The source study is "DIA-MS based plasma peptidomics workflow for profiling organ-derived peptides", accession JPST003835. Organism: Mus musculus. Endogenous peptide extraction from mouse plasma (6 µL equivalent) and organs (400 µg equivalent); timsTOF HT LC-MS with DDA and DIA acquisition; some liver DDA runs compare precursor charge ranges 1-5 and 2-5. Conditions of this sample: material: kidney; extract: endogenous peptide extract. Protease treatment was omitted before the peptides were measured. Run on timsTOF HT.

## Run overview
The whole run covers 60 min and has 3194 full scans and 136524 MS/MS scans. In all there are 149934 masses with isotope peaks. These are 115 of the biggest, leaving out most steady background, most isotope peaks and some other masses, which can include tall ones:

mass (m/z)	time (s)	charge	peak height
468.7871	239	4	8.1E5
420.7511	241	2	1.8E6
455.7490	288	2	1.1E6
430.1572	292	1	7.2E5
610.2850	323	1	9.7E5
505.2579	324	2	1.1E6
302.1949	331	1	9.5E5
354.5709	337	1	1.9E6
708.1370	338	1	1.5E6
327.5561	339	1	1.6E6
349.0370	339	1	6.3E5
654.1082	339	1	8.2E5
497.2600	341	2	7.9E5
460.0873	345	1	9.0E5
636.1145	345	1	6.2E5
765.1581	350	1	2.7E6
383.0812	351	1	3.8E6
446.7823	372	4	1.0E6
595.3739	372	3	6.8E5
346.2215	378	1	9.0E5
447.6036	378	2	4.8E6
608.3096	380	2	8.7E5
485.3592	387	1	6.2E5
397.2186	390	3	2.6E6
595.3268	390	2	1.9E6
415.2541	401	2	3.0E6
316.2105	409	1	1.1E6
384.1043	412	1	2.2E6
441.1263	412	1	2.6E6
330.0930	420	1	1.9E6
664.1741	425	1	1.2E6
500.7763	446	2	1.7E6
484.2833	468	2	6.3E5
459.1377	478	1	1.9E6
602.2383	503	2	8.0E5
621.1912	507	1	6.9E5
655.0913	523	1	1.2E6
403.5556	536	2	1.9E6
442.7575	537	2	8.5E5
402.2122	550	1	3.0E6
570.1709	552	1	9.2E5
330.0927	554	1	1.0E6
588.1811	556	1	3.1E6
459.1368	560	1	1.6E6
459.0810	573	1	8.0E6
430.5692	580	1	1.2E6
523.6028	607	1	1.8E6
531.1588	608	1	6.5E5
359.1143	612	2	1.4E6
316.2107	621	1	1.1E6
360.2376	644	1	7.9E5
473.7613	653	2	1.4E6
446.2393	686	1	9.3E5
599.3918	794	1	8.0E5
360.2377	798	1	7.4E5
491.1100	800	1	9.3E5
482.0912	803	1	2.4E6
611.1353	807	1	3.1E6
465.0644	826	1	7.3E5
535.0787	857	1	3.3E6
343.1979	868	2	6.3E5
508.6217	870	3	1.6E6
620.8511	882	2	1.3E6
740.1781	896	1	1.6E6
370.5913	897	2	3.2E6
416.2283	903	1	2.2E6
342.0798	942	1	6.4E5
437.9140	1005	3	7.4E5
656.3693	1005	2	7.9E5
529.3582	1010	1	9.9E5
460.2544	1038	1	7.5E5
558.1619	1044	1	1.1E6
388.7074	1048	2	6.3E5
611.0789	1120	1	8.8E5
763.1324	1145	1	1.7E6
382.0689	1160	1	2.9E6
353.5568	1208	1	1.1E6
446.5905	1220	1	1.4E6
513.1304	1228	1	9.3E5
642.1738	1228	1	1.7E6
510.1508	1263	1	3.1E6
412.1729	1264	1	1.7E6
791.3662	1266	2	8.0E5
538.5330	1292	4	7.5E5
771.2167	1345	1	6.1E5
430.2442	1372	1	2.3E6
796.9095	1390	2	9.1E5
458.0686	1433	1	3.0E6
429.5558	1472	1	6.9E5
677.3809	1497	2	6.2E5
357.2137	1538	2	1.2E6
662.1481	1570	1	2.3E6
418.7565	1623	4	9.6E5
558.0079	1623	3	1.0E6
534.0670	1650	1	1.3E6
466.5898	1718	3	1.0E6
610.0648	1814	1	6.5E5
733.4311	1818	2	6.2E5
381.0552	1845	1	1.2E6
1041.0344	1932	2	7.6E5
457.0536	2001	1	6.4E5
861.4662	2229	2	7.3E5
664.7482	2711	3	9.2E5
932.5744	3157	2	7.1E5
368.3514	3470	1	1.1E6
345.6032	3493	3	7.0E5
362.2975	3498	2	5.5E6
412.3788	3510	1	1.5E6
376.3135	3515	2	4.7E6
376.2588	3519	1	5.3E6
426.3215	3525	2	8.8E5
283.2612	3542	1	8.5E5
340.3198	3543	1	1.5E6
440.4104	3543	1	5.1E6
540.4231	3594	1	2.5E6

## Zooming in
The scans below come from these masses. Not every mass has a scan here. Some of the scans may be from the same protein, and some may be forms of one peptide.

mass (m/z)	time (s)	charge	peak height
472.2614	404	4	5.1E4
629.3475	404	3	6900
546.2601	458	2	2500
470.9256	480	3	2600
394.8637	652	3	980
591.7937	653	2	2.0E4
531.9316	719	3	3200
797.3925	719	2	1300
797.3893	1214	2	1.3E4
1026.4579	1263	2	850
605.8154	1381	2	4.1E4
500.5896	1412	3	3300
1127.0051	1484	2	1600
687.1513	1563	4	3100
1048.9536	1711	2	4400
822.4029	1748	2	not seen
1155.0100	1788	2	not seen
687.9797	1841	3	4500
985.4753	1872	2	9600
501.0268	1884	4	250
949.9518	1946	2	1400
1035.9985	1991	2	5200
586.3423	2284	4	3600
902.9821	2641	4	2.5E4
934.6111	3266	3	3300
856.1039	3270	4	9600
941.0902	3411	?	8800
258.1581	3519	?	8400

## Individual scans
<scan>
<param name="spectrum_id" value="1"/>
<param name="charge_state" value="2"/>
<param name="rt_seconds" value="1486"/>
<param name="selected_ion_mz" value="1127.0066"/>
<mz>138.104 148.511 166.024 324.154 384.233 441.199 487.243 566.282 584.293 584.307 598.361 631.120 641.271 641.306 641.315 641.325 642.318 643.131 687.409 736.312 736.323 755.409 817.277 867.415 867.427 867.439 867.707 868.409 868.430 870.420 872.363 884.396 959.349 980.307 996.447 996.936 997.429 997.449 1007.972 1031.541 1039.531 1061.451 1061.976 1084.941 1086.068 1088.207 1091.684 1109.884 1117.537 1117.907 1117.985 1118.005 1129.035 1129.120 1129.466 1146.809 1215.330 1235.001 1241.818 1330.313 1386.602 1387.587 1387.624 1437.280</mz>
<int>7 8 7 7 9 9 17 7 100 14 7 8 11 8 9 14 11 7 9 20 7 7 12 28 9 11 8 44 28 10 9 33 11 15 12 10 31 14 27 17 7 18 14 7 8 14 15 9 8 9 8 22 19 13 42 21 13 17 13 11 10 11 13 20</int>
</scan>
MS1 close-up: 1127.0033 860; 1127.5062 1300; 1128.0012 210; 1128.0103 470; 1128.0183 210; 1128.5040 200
Explained peaks:
int(PPE) 324.154
b3 384.233
y4 487.243
y5-H2O 566.282
y5 584.293
y6 641.315
b6 755.409
y8 867.415
y9 996.447
b17^2+ 996.936
y9 isotope 997.449
b18^2+ 1061.451
p-H2O^2+ 1118.005
b11 1386.602
Proposed peptide: RQVLEEEDEEEPEGPPEEL (confidence 99%)
Source protein: Ubiquinol-cytochrome c reductase complex assembly factor 4 (Uqcc4, Q6RUT7)

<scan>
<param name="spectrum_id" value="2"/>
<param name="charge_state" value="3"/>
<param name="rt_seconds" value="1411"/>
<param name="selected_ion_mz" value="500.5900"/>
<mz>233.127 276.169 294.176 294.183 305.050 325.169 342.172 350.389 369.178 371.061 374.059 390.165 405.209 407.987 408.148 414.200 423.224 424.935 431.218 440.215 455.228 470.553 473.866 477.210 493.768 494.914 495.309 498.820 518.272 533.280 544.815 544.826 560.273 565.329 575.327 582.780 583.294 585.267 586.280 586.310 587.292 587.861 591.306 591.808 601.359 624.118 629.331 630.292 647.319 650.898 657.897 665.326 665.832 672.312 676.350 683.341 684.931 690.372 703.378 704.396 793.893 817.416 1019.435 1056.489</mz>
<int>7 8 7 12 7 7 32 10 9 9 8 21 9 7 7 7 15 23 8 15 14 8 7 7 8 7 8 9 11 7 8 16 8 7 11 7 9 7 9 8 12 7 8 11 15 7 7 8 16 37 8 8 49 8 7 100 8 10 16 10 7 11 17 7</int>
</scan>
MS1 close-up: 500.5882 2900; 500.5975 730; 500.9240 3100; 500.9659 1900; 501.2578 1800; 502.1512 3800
Explained peaks:
y2-H2O 276.169
y2 294.183
y5^2+ 342.172
int(PYE) 390.165
y3-H2O 405.209
y3 423.224
p-NH3^3+ 494.914
b5 575.327
y9-H2O^2+ 582.780
y4 586.280
y10^2+ 665.326
y5 683.341
b6 703.378
b7 817.416
Proposed peptide: GLFKEQNPYEKF (confidence 99%)
Source protein: Pituitary tumor-transforming gene 1 protein-interacting protein (Pttg1ip, Q8R143)

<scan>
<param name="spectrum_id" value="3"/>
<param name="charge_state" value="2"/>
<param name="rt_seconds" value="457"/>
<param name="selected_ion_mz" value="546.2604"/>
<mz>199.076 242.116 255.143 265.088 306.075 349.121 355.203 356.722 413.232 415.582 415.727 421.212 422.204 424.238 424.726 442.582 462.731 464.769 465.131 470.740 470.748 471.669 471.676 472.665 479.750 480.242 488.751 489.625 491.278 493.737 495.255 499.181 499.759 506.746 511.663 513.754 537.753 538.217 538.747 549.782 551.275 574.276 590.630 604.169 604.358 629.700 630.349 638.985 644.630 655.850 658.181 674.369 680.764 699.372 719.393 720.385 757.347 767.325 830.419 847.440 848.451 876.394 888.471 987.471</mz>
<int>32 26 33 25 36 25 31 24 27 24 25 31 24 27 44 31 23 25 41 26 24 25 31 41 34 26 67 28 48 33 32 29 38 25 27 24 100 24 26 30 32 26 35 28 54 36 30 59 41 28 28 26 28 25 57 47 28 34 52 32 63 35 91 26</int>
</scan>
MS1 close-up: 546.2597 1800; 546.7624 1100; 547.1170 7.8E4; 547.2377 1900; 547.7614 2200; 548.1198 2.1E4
Explained peaks:
y8-H2O^2+ 479.750
y8-NH3^2+ 480.242
y8^2+ 488.751
y4 491.278
p-NH3^2+ 537.753
y5 604.358
y6 719.393
b6 757.347
y7-NH3 830.419
y7 847.440
Proposed peptide: DEQDIRKMG (confidence 99%)
Source protein: NADH-ubiquinone oxidoreductase chain 5 (Mtnd5, P03921)

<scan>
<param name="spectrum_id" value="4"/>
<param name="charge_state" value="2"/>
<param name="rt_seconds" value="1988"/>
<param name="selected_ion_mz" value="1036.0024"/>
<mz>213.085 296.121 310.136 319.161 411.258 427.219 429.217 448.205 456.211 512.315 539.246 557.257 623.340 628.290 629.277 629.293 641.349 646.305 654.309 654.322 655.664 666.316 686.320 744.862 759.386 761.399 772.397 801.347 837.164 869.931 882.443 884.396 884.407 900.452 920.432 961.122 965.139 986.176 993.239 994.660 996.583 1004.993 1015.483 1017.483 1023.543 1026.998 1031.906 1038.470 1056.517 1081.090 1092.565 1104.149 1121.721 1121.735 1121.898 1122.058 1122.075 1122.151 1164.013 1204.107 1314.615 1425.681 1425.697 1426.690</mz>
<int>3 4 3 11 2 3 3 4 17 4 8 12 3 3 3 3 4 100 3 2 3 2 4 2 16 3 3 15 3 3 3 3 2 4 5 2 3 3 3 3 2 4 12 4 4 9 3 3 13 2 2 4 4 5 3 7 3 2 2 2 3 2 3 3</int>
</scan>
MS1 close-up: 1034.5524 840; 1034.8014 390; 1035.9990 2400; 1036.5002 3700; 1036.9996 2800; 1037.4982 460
Explained peaks:
y3 319.161
b4 411.258
int(PVTE) 427.219
y4 448.205
int(PTEQ) 456.211
b5 512.315
int(PTEQT) 557.257
b6-H2O 623.340
y6-H2O 628.290
y6-NH3 629.277
b6 641.349
y6 646.305
int(PVTEMQ) 686.320
y7 759.386
b7 772.397
b8-H2O 882.443
b8 900.452
b9 1015.483
p-H2O^2+ 1026.998
y10 1056.517
b13 1425.697
b13 isotope 1426.690
Proposed peptide: TIPVTEMQDPEALPTEQTA (confidence 99%)
Source protein: Band 3 anion transport protein (Slc4a1, P04919)

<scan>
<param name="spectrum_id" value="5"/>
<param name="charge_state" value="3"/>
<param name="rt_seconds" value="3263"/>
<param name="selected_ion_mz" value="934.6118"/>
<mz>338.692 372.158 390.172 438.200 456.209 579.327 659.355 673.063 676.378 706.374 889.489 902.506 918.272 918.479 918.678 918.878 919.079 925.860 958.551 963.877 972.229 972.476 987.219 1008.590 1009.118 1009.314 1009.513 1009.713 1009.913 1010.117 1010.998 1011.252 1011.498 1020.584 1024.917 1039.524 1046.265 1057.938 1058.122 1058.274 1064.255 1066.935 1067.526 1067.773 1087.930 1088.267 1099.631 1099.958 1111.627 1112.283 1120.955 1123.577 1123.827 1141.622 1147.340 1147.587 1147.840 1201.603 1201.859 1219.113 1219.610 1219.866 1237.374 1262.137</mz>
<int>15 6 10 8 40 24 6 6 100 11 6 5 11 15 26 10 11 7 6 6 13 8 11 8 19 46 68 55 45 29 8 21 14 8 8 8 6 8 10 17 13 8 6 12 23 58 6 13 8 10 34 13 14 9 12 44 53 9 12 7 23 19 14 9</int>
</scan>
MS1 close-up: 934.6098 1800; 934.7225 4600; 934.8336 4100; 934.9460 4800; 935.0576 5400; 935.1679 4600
Explained peaks: nothing assigned
Proposed peptide: no peptide assigned

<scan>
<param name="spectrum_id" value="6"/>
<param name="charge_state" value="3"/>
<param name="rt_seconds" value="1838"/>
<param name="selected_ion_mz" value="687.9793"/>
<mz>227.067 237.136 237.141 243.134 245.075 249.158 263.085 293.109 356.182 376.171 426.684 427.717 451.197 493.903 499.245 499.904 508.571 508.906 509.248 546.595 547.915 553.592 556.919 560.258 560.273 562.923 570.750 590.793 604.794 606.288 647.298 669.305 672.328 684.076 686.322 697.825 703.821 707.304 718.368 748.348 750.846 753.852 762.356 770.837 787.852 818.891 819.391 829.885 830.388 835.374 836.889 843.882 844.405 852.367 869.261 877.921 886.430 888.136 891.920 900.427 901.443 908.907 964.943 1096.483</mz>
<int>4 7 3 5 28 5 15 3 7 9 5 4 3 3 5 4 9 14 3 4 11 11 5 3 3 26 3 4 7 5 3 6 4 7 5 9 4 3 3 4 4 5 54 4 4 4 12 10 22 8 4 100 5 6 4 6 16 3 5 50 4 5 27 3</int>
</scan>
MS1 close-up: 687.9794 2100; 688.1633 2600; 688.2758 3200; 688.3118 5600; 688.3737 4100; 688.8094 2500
Explained peaks:
b2 237.136
int(IE) 243.134
y2-H2O 245.075
y2 263.085
b3-H2O 356.182
y3 376.171
b7^2+ 426.684
b5 560.258
b10^2+ 604.794
b11^2+ 697.825
b12^2+ 762.356
b13-NH3^2+ 835.374
b13^2+ 843.882
b7 852.367
b14-NH3^2+ 891.920
b14^2+ 900.427
b15^2+ 964.943
Proposed peptide: HVHEGYEKDLWEYIED (confidence 99%)
Source protein: E3 ubiquitin-protein ligase ARIH1 (Arih1, Q9Z1K5)

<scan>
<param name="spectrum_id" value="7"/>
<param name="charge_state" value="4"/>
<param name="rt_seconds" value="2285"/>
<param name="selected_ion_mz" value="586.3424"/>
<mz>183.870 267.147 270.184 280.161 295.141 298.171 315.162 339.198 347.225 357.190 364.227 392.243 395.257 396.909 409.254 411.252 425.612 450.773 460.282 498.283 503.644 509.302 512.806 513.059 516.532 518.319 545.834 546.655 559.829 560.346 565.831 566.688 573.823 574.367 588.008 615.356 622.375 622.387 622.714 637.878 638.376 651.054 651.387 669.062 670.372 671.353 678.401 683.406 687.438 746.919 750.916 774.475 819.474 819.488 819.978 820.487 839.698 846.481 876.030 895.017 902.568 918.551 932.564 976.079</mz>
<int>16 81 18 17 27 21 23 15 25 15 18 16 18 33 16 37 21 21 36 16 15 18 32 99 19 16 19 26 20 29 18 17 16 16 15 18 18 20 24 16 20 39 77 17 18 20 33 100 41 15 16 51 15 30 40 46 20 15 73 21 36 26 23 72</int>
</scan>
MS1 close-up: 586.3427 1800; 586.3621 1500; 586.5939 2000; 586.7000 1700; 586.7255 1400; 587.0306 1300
Explained peaks:
a2 267.147
b2 295.141
y3 347.225
y18^4+ 512.806
y14^3+ 546.655
y10^2+ 565.831
y5 574.367
y17^3+ 651.054
y17^3+ isotope 651.387
int(PMKSLN) 671.353
y18^3+ 683.406
y6 687.438
y7 774.475
y14^2+ 819.474
y15^2+ 876.030
y8 902.568
y16^2+ 932.564
y17^2+ 976.079
Proposed peptide: FFPSIIHRITPMKSLNLSLK (confidence 99%)
Source protein: NADH-ubiquinone oxidoreductase chain 5 (Mtnd5, P03921)

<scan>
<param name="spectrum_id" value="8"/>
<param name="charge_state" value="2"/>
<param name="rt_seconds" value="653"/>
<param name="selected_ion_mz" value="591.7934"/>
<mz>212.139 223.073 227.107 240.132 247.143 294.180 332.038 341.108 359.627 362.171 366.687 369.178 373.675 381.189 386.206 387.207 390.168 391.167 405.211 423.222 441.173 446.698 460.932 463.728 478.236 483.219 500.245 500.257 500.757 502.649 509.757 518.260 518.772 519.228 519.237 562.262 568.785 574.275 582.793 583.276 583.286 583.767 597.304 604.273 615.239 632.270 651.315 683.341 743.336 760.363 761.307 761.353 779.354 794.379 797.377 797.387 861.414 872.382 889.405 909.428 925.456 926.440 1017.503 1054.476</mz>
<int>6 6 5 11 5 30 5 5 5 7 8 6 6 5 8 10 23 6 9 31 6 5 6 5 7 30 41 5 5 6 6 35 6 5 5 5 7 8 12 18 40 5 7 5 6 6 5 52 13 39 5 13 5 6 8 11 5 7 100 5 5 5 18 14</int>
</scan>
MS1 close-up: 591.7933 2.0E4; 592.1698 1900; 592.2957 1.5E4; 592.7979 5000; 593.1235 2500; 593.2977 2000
Compared with scan 2, this peptide measures about 317.18 Da lighter. The peaks in common include that scan's y2, y3 and y5. Moved by the same mass: scan 2's b6 to 386.206 (b3 here), b7 to 500.245 (b4 here).
Explained peaks:
b2-H2O 240.132
y2 294.180
b3-NH3 369.178
b3 386.206
int(PYE) 390.168
y3-H2O 405.211
y3 423.222
b4-NH3 483.219
b4 500.245
int(PYEK) 518.260
y8-NH3^2+ 519.237
p-H2O^2+ 582.793
p-NH3^2+ 583.276
b5 597.304
y5 683.341
b6-NH3 743.336
b6 760.363
y6 797.387
a7 861.414
b7-NH3 872.382
b7 889.405
y7 925.456
b8 1017.503
y8 1054.476
Proposed peptide: KEQNPYEKF (confidence 99%)
Source protein: Pituitary tumor-transforming gene 1 protein-interacting protein (Pttg1ip, Q8R143)

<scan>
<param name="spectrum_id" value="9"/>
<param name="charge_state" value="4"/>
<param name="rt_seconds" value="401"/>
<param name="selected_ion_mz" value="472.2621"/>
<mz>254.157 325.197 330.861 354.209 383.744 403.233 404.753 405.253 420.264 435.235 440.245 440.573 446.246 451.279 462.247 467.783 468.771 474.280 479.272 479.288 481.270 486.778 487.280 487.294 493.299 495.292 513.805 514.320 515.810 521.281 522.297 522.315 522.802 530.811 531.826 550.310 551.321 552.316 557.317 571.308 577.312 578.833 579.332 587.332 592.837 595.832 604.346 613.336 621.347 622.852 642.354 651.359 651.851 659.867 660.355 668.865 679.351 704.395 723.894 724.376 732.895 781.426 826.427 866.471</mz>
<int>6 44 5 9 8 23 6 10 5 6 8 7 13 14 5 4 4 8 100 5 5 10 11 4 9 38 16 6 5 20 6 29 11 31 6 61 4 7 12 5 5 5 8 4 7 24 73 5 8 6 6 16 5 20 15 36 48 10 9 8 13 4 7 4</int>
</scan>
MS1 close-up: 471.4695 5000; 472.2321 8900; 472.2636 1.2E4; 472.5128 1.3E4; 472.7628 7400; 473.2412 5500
Explained peaks:
b2 254.157
b3 325.197
y8^3+ 354.209
y9^3+ 403.233
y10^3+ 446.246
a5 451.279
b5-NH3 462.247
b5 479.272
y7-NH3^2+ 486.778
y7-NH3^2+ isotope 487.280
y7^2+ 495.292
y13^3+ 521.281
y8-NH3^2+ 522.297
a6 522.315
y8^2+ 530.811
b6 550.310
y15^3+ 577.312
y9-NH3^2+ 595.832
y9^2+ 604.346
a7 651.359
y10-H2O^2+ 659.867
y10-NH3^2+ 660.355
y10^2+ 668.865
b7 679.351
y11^2+ 704.395
y12-H2O^2+ 723.894
y12-NH3^2+ 724.376
y12^2+ 732.895
y13^2+ 781.426
b8 826.427
Proposed peptide: RPAPGAEFAPNKRRRY (confidence 99%)
Source protein: Non-POU domain-containing octamer-binding protein (Nono, Q99K48)

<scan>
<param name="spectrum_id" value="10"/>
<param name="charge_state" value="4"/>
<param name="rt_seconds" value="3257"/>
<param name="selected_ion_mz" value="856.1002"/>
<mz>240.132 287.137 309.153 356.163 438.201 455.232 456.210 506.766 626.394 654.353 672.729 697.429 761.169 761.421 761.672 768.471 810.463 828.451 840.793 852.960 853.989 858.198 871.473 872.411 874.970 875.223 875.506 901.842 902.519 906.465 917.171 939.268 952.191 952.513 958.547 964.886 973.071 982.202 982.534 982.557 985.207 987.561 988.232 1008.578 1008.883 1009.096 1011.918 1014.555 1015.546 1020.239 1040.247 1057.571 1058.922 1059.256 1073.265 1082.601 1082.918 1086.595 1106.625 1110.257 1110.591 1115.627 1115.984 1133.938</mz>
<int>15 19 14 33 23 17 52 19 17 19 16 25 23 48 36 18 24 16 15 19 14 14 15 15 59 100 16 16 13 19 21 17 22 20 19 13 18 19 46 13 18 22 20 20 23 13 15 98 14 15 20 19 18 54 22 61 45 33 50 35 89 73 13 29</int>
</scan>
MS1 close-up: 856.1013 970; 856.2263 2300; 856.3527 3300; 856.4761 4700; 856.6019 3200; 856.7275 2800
Explained peaks: nothing assigned
Proposed peptide: no peptide assigned

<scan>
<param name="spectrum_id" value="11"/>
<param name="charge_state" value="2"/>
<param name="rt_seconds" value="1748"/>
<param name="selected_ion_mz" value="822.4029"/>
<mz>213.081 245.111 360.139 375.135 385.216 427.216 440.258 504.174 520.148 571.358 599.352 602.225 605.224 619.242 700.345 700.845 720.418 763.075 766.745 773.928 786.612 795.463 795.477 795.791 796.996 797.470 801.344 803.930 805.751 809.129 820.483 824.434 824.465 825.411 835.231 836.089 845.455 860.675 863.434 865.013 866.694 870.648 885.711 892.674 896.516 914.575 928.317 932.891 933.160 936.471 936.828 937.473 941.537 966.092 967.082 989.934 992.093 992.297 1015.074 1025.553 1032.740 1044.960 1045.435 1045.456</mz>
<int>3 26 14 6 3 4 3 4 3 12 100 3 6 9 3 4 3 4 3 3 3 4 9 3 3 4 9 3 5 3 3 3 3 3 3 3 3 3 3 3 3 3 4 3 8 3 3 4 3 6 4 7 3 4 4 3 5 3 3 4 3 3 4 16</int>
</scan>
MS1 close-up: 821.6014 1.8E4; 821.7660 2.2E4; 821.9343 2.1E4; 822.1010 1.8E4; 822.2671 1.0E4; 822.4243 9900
Explained peaks:
y2 245.111
y3 360.139
int(MQD) 375.135
b3 385.216
int(PVTE) 427.216
b8-NH3^2+ 440.258
int(EMQD) 504.174
a5 571.358
b5 599.352
y5 619.242
b12^2+ 700.345
b12^2+ isotope 700.845
b7 795.477
b8 896.516
b9 1025.553
y9 1045.456
Proposed peptide: RDLTIPVTEMQDPE (confidence 99%)
Source protein: Band 3 anion transport protein (Slc4a1, P04919)

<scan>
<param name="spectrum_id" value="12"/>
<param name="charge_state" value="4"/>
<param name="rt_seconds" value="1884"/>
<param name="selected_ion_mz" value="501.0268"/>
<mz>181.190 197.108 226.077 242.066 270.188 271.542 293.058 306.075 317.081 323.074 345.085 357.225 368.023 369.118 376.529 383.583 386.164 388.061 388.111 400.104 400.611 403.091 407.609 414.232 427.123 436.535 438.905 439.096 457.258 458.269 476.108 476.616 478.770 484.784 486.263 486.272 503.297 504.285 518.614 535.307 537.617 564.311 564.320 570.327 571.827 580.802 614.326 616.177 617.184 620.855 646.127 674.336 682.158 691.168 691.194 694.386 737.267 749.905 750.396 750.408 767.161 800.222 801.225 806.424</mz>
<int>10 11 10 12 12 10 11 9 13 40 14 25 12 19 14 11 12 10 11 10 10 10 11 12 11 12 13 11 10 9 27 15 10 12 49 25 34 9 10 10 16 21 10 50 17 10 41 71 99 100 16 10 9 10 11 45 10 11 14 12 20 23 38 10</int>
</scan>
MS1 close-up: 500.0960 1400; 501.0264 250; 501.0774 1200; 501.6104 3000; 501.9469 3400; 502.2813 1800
Explained peaks:
b2 270.188
b3 357.225
y10^3+ 414.232
a4 458.269
b4 486.263
y9^2+ 570.327
b5 614.326
y10^2+ 620.855
y11^2+ 694.386
y12-NH3^2+ 749.905
y12-NH3^2+ isotope 750.408
Proposed peptide: RISEQFTAMFRRKAFL (confidence 90%)
Source protein: Tubulin beta-4A chain (Tubb4a, Q9D6F9) (or a close relative)

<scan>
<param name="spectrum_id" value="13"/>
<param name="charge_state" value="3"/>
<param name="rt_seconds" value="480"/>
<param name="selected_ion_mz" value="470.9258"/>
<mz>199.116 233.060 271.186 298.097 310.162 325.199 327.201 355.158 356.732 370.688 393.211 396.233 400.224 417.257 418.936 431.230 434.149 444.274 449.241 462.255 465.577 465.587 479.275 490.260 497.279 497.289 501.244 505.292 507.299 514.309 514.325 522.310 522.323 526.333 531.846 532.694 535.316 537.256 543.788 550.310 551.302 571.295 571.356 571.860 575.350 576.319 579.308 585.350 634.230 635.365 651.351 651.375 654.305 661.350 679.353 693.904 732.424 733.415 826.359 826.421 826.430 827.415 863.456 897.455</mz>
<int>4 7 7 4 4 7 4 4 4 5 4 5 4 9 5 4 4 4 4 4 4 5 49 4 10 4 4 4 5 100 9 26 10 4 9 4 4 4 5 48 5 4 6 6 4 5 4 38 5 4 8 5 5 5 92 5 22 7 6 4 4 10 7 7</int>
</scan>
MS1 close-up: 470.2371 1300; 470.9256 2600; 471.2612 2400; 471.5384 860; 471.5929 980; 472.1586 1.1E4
Relative to scan 9, this peptide measures about 475.26 Da lighter. The peaks in common include that scan's b3, b5, b6, b7 and b8. Shifted by that mass, divided by the ion's charge: scan 9's y10^2+ to 431.230 (y7^2+ here), y13^2+ to 543.788 (y10^2+ here).
Explained peaks:
b3 325.199
y3 417.257
y7^2+ 431.230
b5 479.275
y4-NH3 497.279
y4 514.309
y10^2+ 543.788
b6 550.310
y11^2+ 579.308
y5 585.350
b7-H2O 661.350
b7 679.353
y6 732.424
b8 826.421
b9 897.455
Proposed peptide: RPAPGAEFAPNKR (confidence 99%)
Source protein: Non-POU domain-containing octamer-binding protein (Nono, Q99K48)

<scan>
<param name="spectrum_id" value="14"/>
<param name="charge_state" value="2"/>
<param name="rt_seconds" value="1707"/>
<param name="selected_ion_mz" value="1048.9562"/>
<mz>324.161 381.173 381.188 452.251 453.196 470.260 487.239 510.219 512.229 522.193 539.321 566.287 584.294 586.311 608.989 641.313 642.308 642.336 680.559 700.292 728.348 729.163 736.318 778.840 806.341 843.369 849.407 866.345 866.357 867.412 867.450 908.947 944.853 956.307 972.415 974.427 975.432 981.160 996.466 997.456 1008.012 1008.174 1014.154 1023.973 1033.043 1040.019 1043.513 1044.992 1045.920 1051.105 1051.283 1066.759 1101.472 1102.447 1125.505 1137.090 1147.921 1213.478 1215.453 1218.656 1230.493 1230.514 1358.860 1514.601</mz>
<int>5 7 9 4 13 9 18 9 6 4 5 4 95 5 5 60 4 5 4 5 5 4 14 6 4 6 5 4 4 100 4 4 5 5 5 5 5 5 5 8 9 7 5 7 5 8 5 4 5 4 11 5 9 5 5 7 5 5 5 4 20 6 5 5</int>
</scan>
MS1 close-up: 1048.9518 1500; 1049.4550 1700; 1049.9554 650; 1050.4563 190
Against scan 1, the neutral mass is about 156.10 Da lighter. Recurring here: scan 1's y4, y5, y6, y8 and y9. Moved by the same mass: scan 1's b11 to 1230.493 (b10 here).
Explained peaks:
b4-H2O 452.251
int(PPEE) 453.196
b4 470.260
y4 487.239
y5-H2O 566.287
y5 584.294
y6 641.313
b6 728.348
b7 843.369
y8-H2O 849.407
y8 867.412
b8 972.415
y9 996.466
b9 1101.472
y10 1125.505
b10-NH3 1213.478
b10 1230.493
Proposed peptide: QVLEEEDEEEPEGPPEEL (confidence 99%)
Source protein: Ubiquinol-cytochrome c reductase complex assembly factor 4 (Uqcc4, Q6RUT7)

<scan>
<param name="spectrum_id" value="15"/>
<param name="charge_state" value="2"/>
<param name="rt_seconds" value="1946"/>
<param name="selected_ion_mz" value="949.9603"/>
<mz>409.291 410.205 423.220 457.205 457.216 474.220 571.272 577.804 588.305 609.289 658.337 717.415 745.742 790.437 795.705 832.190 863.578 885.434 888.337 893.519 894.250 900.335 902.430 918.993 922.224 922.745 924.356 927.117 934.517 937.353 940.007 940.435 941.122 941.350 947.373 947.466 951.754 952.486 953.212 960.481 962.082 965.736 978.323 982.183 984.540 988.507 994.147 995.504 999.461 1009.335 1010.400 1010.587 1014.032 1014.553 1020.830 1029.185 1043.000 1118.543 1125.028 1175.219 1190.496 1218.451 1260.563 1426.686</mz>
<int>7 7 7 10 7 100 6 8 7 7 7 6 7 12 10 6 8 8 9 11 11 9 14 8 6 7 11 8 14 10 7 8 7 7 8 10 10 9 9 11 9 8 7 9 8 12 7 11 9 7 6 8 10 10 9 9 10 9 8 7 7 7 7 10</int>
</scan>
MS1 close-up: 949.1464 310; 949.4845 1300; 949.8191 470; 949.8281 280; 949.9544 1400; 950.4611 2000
Explained peaks:
y4 474.220
y6 658.337
y9 999.461
Proposed peptide: TIPVTEMQDPEALPTEQ (confidence 60%)
Source protein: Band 3 anion transport protein (Slc4a1, P04919), if the peptide is right

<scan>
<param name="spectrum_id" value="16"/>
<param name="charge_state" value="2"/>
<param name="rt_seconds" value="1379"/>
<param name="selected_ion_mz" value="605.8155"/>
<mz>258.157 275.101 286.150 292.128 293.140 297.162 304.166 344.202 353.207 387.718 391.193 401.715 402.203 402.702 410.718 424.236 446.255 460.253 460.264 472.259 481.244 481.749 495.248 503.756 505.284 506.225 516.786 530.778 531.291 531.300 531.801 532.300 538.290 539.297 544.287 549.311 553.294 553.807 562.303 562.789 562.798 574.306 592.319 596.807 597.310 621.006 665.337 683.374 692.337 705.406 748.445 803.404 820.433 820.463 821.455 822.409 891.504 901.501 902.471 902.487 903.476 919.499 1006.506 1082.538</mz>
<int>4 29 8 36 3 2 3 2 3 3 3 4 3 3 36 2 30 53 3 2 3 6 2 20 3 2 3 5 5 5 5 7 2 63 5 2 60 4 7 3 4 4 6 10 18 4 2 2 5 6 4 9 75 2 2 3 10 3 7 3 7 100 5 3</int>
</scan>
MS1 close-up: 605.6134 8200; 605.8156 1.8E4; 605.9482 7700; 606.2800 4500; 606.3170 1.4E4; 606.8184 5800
Explained peaks:
y2 292.128
b6-H2O^2+ 344.202
b6^2+ 353.207
y3 391.193
b7-H2O^2+ 401.715
b7-NH3^2+ 402.203
b7-NH3^2+ isotope 402.702
b7^2+ 410.718
b8^2+ 460.253
b4 505.284
y4 506.225
b9-H2O^2+ 544.287
b9^2+ 553.294
b5-H2O 574.306
b5 592.319
p-H2O^2+ 596.807
b6 705.406
b7-NH3 803.404
b7 820.433
a8 891.504
b8-H2O 901.501
b8-NH3 902.471
b8-NH3 isotope 903.476
b8 919.499
y9 1082.538
Proposed peptide: KGRYSLDVWS (confidence 99%)
Source protein: NADPH--cytochrome P450 reductase (Por, P37040)

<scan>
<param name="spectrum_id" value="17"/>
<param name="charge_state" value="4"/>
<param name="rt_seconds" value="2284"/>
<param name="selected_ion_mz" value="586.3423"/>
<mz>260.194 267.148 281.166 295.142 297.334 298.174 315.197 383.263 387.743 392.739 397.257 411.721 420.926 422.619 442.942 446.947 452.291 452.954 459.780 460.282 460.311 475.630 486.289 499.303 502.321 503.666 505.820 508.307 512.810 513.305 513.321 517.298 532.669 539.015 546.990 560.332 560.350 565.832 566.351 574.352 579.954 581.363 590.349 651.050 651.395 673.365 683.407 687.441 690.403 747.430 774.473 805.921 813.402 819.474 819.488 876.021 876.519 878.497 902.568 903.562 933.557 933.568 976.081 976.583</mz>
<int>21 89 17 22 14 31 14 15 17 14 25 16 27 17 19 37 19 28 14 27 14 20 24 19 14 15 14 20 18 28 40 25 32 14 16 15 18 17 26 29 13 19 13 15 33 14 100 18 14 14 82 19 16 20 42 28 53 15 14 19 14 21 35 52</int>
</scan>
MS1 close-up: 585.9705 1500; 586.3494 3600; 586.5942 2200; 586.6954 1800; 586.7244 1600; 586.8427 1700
Same precursor as scan 7 and at about the same time. Recurring here: scan 7's y7, y8, y10^2+, y14^2+, y15^2+, y17^2+, y17^3+ and y18^3+.
Explained peaks:
y2 260.194
a2 267.148
b2 295.142
int(PSI) 298.174
y7^2+ 387.743
y4 460.311
y9-H2O^2+ 508.307
y9^2+ 517.298
y10^2+ 565.832
y5 574.352
y17^3+ 651.050
y18^3+ 683.407
y6 687.441
y7 774.473
y14^2+ 819.474
y15^2+ 876.021
y15^2+ isotope 876.519
y8 902.568
y17^2+ 976.081
y17^2+ isotope 976.583
Proposed peptide: FFPSIIHRITPMKSLNLSLK (confidence 99%)
Source protein: NADH-ubiquinone oxidoreductase chain 5 (Mtnd5, P03921)

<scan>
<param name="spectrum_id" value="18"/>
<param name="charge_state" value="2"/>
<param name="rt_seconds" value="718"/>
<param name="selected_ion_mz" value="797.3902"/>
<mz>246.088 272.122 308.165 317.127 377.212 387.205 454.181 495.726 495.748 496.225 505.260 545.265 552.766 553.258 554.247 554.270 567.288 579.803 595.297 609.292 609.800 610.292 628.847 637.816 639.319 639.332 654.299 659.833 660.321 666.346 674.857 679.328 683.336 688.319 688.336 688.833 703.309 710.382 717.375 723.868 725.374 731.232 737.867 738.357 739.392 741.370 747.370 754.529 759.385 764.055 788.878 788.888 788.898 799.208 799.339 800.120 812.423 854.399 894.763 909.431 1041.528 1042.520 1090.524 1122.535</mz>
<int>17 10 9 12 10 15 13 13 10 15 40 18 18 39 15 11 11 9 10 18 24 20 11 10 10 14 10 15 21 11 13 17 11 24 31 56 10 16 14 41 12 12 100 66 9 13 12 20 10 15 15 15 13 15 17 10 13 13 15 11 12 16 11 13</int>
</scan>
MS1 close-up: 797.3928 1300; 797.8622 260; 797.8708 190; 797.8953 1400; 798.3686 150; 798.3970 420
Explained peaks:
b2 246.088
b3 317.127
b4 454.181
b9^2+ 495.726
b9^2+ isotope 496.225
y5 505.260
b10^2+ 545.265
b5 553.258
b11^2+ 609.292
y12^2+ 639.332
b6 654.299
y13-NH3^2+ 666.346
y13^2+ 674.857
b13-H2O^2+ 679.328
b13^2+ 688.336
b14^2+ 737.867
p-NH3^2+ 788.878
y8 812.423
y10 1041.528
Proposed peptide: NMAHVTQAHVQTGVT (confidence 99%)
Source protein: Ataxin-2-like protein (Atxn2l, Q7TQH0)

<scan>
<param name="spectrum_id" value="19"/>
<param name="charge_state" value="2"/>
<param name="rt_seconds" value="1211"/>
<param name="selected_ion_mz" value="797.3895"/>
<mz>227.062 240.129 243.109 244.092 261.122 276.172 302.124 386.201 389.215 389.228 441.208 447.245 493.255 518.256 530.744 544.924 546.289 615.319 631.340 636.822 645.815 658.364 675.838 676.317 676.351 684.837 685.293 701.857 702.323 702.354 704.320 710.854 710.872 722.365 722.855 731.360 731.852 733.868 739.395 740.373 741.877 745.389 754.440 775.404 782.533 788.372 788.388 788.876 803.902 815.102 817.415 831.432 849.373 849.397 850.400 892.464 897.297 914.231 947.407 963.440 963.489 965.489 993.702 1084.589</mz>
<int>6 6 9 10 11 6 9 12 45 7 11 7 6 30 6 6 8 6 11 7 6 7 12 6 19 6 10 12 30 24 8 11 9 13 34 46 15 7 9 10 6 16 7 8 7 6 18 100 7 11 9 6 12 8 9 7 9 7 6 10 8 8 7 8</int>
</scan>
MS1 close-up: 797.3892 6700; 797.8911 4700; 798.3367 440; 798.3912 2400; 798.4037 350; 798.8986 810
Explained peaks:
y2-H2O 243.109
y2-NH3 244.092
y2 261.122
int(EKQ) 386.201
y3 389.215
y4 518.256
y9^2+ 546.289
y5 631.340
b6-NH3 685.293
y12-H2O^2+ 701.857
b6 702.323
y12-NH3^2+ 702.354
y12^2+ 710.854
b12-H2O^2+ 722.365
b12-NH3^2+ 722.855
b12^2+ 731.360
y6 745.389
p-H2O^2+ 788.388
p-NH3^2+ 788.876
b7 849.397
y7 892.464
b8 963.440
y8 963.489
Proposed peptide: (ac)-MQSNKAFNLEKQN (confidence 99%)
Source protein: Non-POU domain-containing octamer-binding protein (Nono, Q99K48)

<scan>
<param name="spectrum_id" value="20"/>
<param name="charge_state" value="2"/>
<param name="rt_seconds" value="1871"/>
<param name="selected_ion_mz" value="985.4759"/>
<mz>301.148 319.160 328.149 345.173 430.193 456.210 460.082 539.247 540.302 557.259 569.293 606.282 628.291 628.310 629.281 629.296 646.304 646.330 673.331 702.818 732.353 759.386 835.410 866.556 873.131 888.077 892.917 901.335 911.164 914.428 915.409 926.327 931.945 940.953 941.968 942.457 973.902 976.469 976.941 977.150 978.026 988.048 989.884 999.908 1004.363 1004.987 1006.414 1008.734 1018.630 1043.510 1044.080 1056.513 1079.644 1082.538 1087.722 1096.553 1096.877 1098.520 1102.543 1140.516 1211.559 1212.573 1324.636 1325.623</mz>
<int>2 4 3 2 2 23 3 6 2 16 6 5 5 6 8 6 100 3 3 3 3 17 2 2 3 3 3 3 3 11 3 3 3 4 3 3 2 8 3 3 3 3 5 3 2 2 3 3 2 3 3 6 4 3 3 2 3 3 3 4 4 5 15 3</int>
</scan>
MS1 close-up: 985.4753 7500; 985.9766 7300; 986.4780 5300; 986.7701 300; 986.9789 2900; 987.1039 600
Against scan 4, this peptide measures about 101.05 Da lighter. Recurring here: scan 4's y3, y6, y7 and y10. Moved by the same mass: that scan's b6 to 540.302 (b5 here), b9 to 914.428 (b8 here), b13 to 1324.636 (b12 here).
Explained peaks:
y3-H2O 301.148
y3 319.160
int(PTE) 328.149
y4-H2O 430.193
int(PTEQ) 456.210
b5 540.302
int(PTEQT) 557.259
y6-H2O 628.291
y6-NH3 629.281
y6 646.304
y7 759.386
b8 914.428
p-H2O^2+ 976.469
y10 1056.513
b10 1140.516
b11 1211.559
b11 isotope 1212.573
b12 1324.636
Proposed peptide: IPVTEMQDPEALPTEQTA (confidence 90%)
Source protein: Band 3 anion transport protein (Slc4a1, P04919)

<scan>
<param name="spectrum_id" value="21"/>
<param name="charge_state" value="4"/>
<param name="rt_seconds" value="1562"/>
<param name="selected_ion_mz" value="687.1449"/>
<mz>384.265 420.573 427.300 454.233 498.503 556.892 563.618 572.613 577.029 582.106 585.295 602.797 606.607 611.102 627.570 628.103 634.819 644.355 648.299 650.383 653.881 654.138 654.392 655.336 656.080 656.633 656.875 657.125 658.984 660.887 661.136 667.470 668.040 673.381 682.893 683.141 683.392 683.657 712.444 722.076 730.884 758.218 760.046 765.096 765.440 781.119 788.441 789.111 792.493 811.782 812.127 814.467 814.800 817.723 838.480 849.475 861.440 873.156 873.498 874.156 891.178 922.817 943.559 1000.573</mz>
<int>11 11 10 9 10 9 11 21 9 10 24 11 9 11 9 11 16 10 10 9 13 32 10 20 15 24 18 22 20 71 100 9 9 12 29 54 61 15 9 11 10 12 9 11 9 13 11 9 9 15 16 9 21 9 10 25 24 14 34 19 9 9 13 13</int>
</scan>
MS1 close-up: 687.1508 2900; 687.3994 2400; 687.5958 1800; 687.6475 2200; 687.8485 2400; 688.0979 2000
Explained peaks: nothing assigned
Proposed peptide: unassigned

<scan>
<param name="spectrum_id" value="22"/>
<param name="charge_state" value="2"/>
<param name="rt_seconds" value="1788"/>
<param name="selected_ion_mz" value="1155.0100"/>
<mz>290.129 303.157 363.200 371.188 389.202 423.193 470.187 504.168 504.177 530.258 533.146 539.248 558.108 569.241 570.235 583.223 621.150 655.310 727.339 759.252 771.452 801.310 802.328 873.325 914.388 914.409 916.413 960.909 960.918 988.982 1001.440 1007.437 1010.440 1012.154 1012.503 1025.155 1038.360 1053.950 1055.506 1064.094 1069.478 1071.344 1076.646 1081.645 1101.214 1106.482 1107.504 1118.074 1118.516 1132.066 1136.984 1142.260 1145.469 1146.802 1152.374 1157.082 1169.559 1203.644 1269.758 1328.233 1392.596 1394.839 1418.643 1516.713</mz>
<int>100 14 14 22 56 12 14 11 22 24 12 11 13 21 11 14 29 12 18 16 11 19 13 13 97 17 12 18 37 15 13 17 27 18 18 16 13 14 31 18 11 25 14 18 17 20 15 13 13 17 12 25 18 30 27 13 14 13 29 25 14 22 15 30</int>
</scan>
Explained peaks:
y3 290.129
y4-H2O 371.188
y4 389.202
int(QDPE) 470.187
b4 504.177
b5-H2O 583.223
b7 801.310
b8 914.388
Proposed peptide: EMQDPEALPTEQTATDYVPSS (confidence 90%)
Source protein: Band 3 anion transport protein (Slc4a1, P04919)

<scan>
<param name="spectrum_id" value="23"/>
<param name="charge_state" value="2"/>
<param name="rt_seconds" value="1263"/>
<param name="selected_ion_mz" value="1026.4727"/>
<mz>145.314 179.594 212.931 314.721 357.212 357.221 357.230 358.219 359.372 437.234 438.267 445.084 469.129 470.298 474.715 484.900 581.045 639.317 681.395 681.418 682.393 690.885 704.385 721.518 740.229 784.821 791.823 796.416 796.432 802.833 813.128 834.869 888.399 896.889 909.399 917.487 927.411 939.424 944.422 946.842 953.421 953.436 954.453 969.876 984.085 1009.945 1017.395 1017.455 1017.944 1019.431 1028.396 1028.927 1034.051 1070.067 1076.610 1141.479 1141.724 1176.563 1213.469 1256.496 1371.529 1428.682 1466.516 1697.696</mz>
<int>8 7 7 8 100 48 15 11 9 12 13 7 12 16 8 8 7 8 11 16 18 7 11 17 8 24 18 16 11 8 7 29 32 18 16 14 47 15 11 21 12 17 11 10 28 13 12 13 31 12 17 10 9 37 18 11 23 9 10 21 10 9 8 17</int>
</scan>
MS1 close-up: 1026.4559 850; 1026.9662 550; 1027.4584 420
Explained peaks:
y3 357.212
y4 470.298
b6 639.317
y6 681.395
b14^2+ 791.823
y7 796.416
b16^2+ 896.889
b17-H2O^2+ 944.422
b17^2+ 953.421
p-H2O^2+ 1017.455
p-NH3^2+ 1017.944
b10 1141.479
b11 1256.496
b12 1371.529
Proposed peptide: AQPADREEEDDDPNLPIQ (confidence 90%)
Source protein: Ubiquinol-cytochrome c reductase complex assembly factor 4 (Uqcc4, Q6RUT7)

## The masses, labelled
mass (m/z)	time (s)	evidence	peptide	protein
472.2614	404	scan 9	RPAPGAEFAPNKRRRY	Nono
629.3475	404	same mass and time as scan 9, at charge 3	RPAPGAEFAPNKRRRY	Nono
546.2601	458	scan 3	DEQDIRKMG	Mtnd5
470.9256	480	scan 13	RPAPGAEFAPNKR	Nono
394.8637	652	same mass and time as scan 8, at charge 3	KEQNPYEKF	Pttg1ip
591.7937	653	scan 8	KEQNPYEKF	Pttg1ip
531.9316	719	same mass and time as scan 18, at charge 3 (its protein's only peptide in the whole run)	NMAHVTQAHVQTGVT	Atxn2l (rests on one peptide)
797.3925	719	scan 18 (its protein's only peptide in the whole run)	NMAHVTQAHVQTGVT	Atxn2l (rests on one peptide)
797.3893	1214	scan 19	(ac)-MQSNKAFNLEKQN	Nono
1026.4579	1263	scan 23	AQPADREEEDDDPNLPIQ	Uqcc4
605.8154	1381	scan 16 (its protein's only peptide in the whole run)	KGRYSLDVWS	Por (rests on one peptide)
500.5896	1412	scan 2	GLFKEQNPYEKF	Pttg1ip
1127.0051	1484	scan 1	RQVLEEEDEEEPEGPPEEL	Uqcc4
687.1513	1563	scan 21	unknown	-
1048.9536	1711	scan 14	QVLEEEDEEEPEGPPEEL	Uqcc4
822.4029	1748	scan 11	RDLTIPVTEMQDPE	Slc4a1
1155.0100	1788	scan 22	EMQDPEALPTEQTATDYVPSS	Slc4a1
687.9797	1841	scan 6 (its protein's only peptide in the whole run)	HVHEGYEKDLWEYIED	Arih1 (rests on one peptide)
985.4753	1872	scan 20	IPVTEMQDPEALPTEQTA	Slc4a1
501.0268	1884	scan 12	RISEQFTAMFRRKAFL	Tubb4a (or a close relative)
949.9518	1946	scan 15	TIPVTEMQDPEALPTEQ (uncertain)	Slc4a1, if the peptide is right
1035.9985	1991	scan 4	TIPVTEMQDPEALPTEQTA	Slc4a1
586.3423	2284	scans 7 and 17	FFPSIIHRITPMKSLNLSLK	Mtnd5
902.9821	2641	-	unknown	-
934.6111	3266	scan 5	unknown	-
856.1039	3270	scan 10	unknown	-
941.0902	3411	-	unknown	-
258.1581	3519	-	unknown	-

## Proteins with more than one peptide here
- Scans 1, 14 and 23: 3 peptides of Ubiquinol-cytochrome c reductase complex assembly factor 4 (Uqcc4, Q6RUT7). These scans cover residues 36-53 and 108-126 of its 136 residues.
- Scans 2 and 8: 2 peptides of Pituitary tumor-transforming gene 1 protein-interacting protein (Pttg1ip, Q8R143). These scans cover residues 163-174 of its 174 residues.
- Scans 3, 7 and 17: 2 peptides of NADH-ubiquinone oxidoreductase chain 5 (Mtnd5, P03921). These scans cover residues 352-360 and 528-547 of its 607 residues.
- Scans 4, 11, 20 and 22: 4 peptides of Band 3 anion transport protein (Slc4a1, P04919). These scans cover residues 32-60 of its 929 residues. Scan 15 may belong here too.
- Scans 9, 13 and 19: 3 peptides of Non-POU domain-containing octamer-binding protein (Nono, Q99K48). These scans cover residues 1-13 and 458-473 of its 473 residues.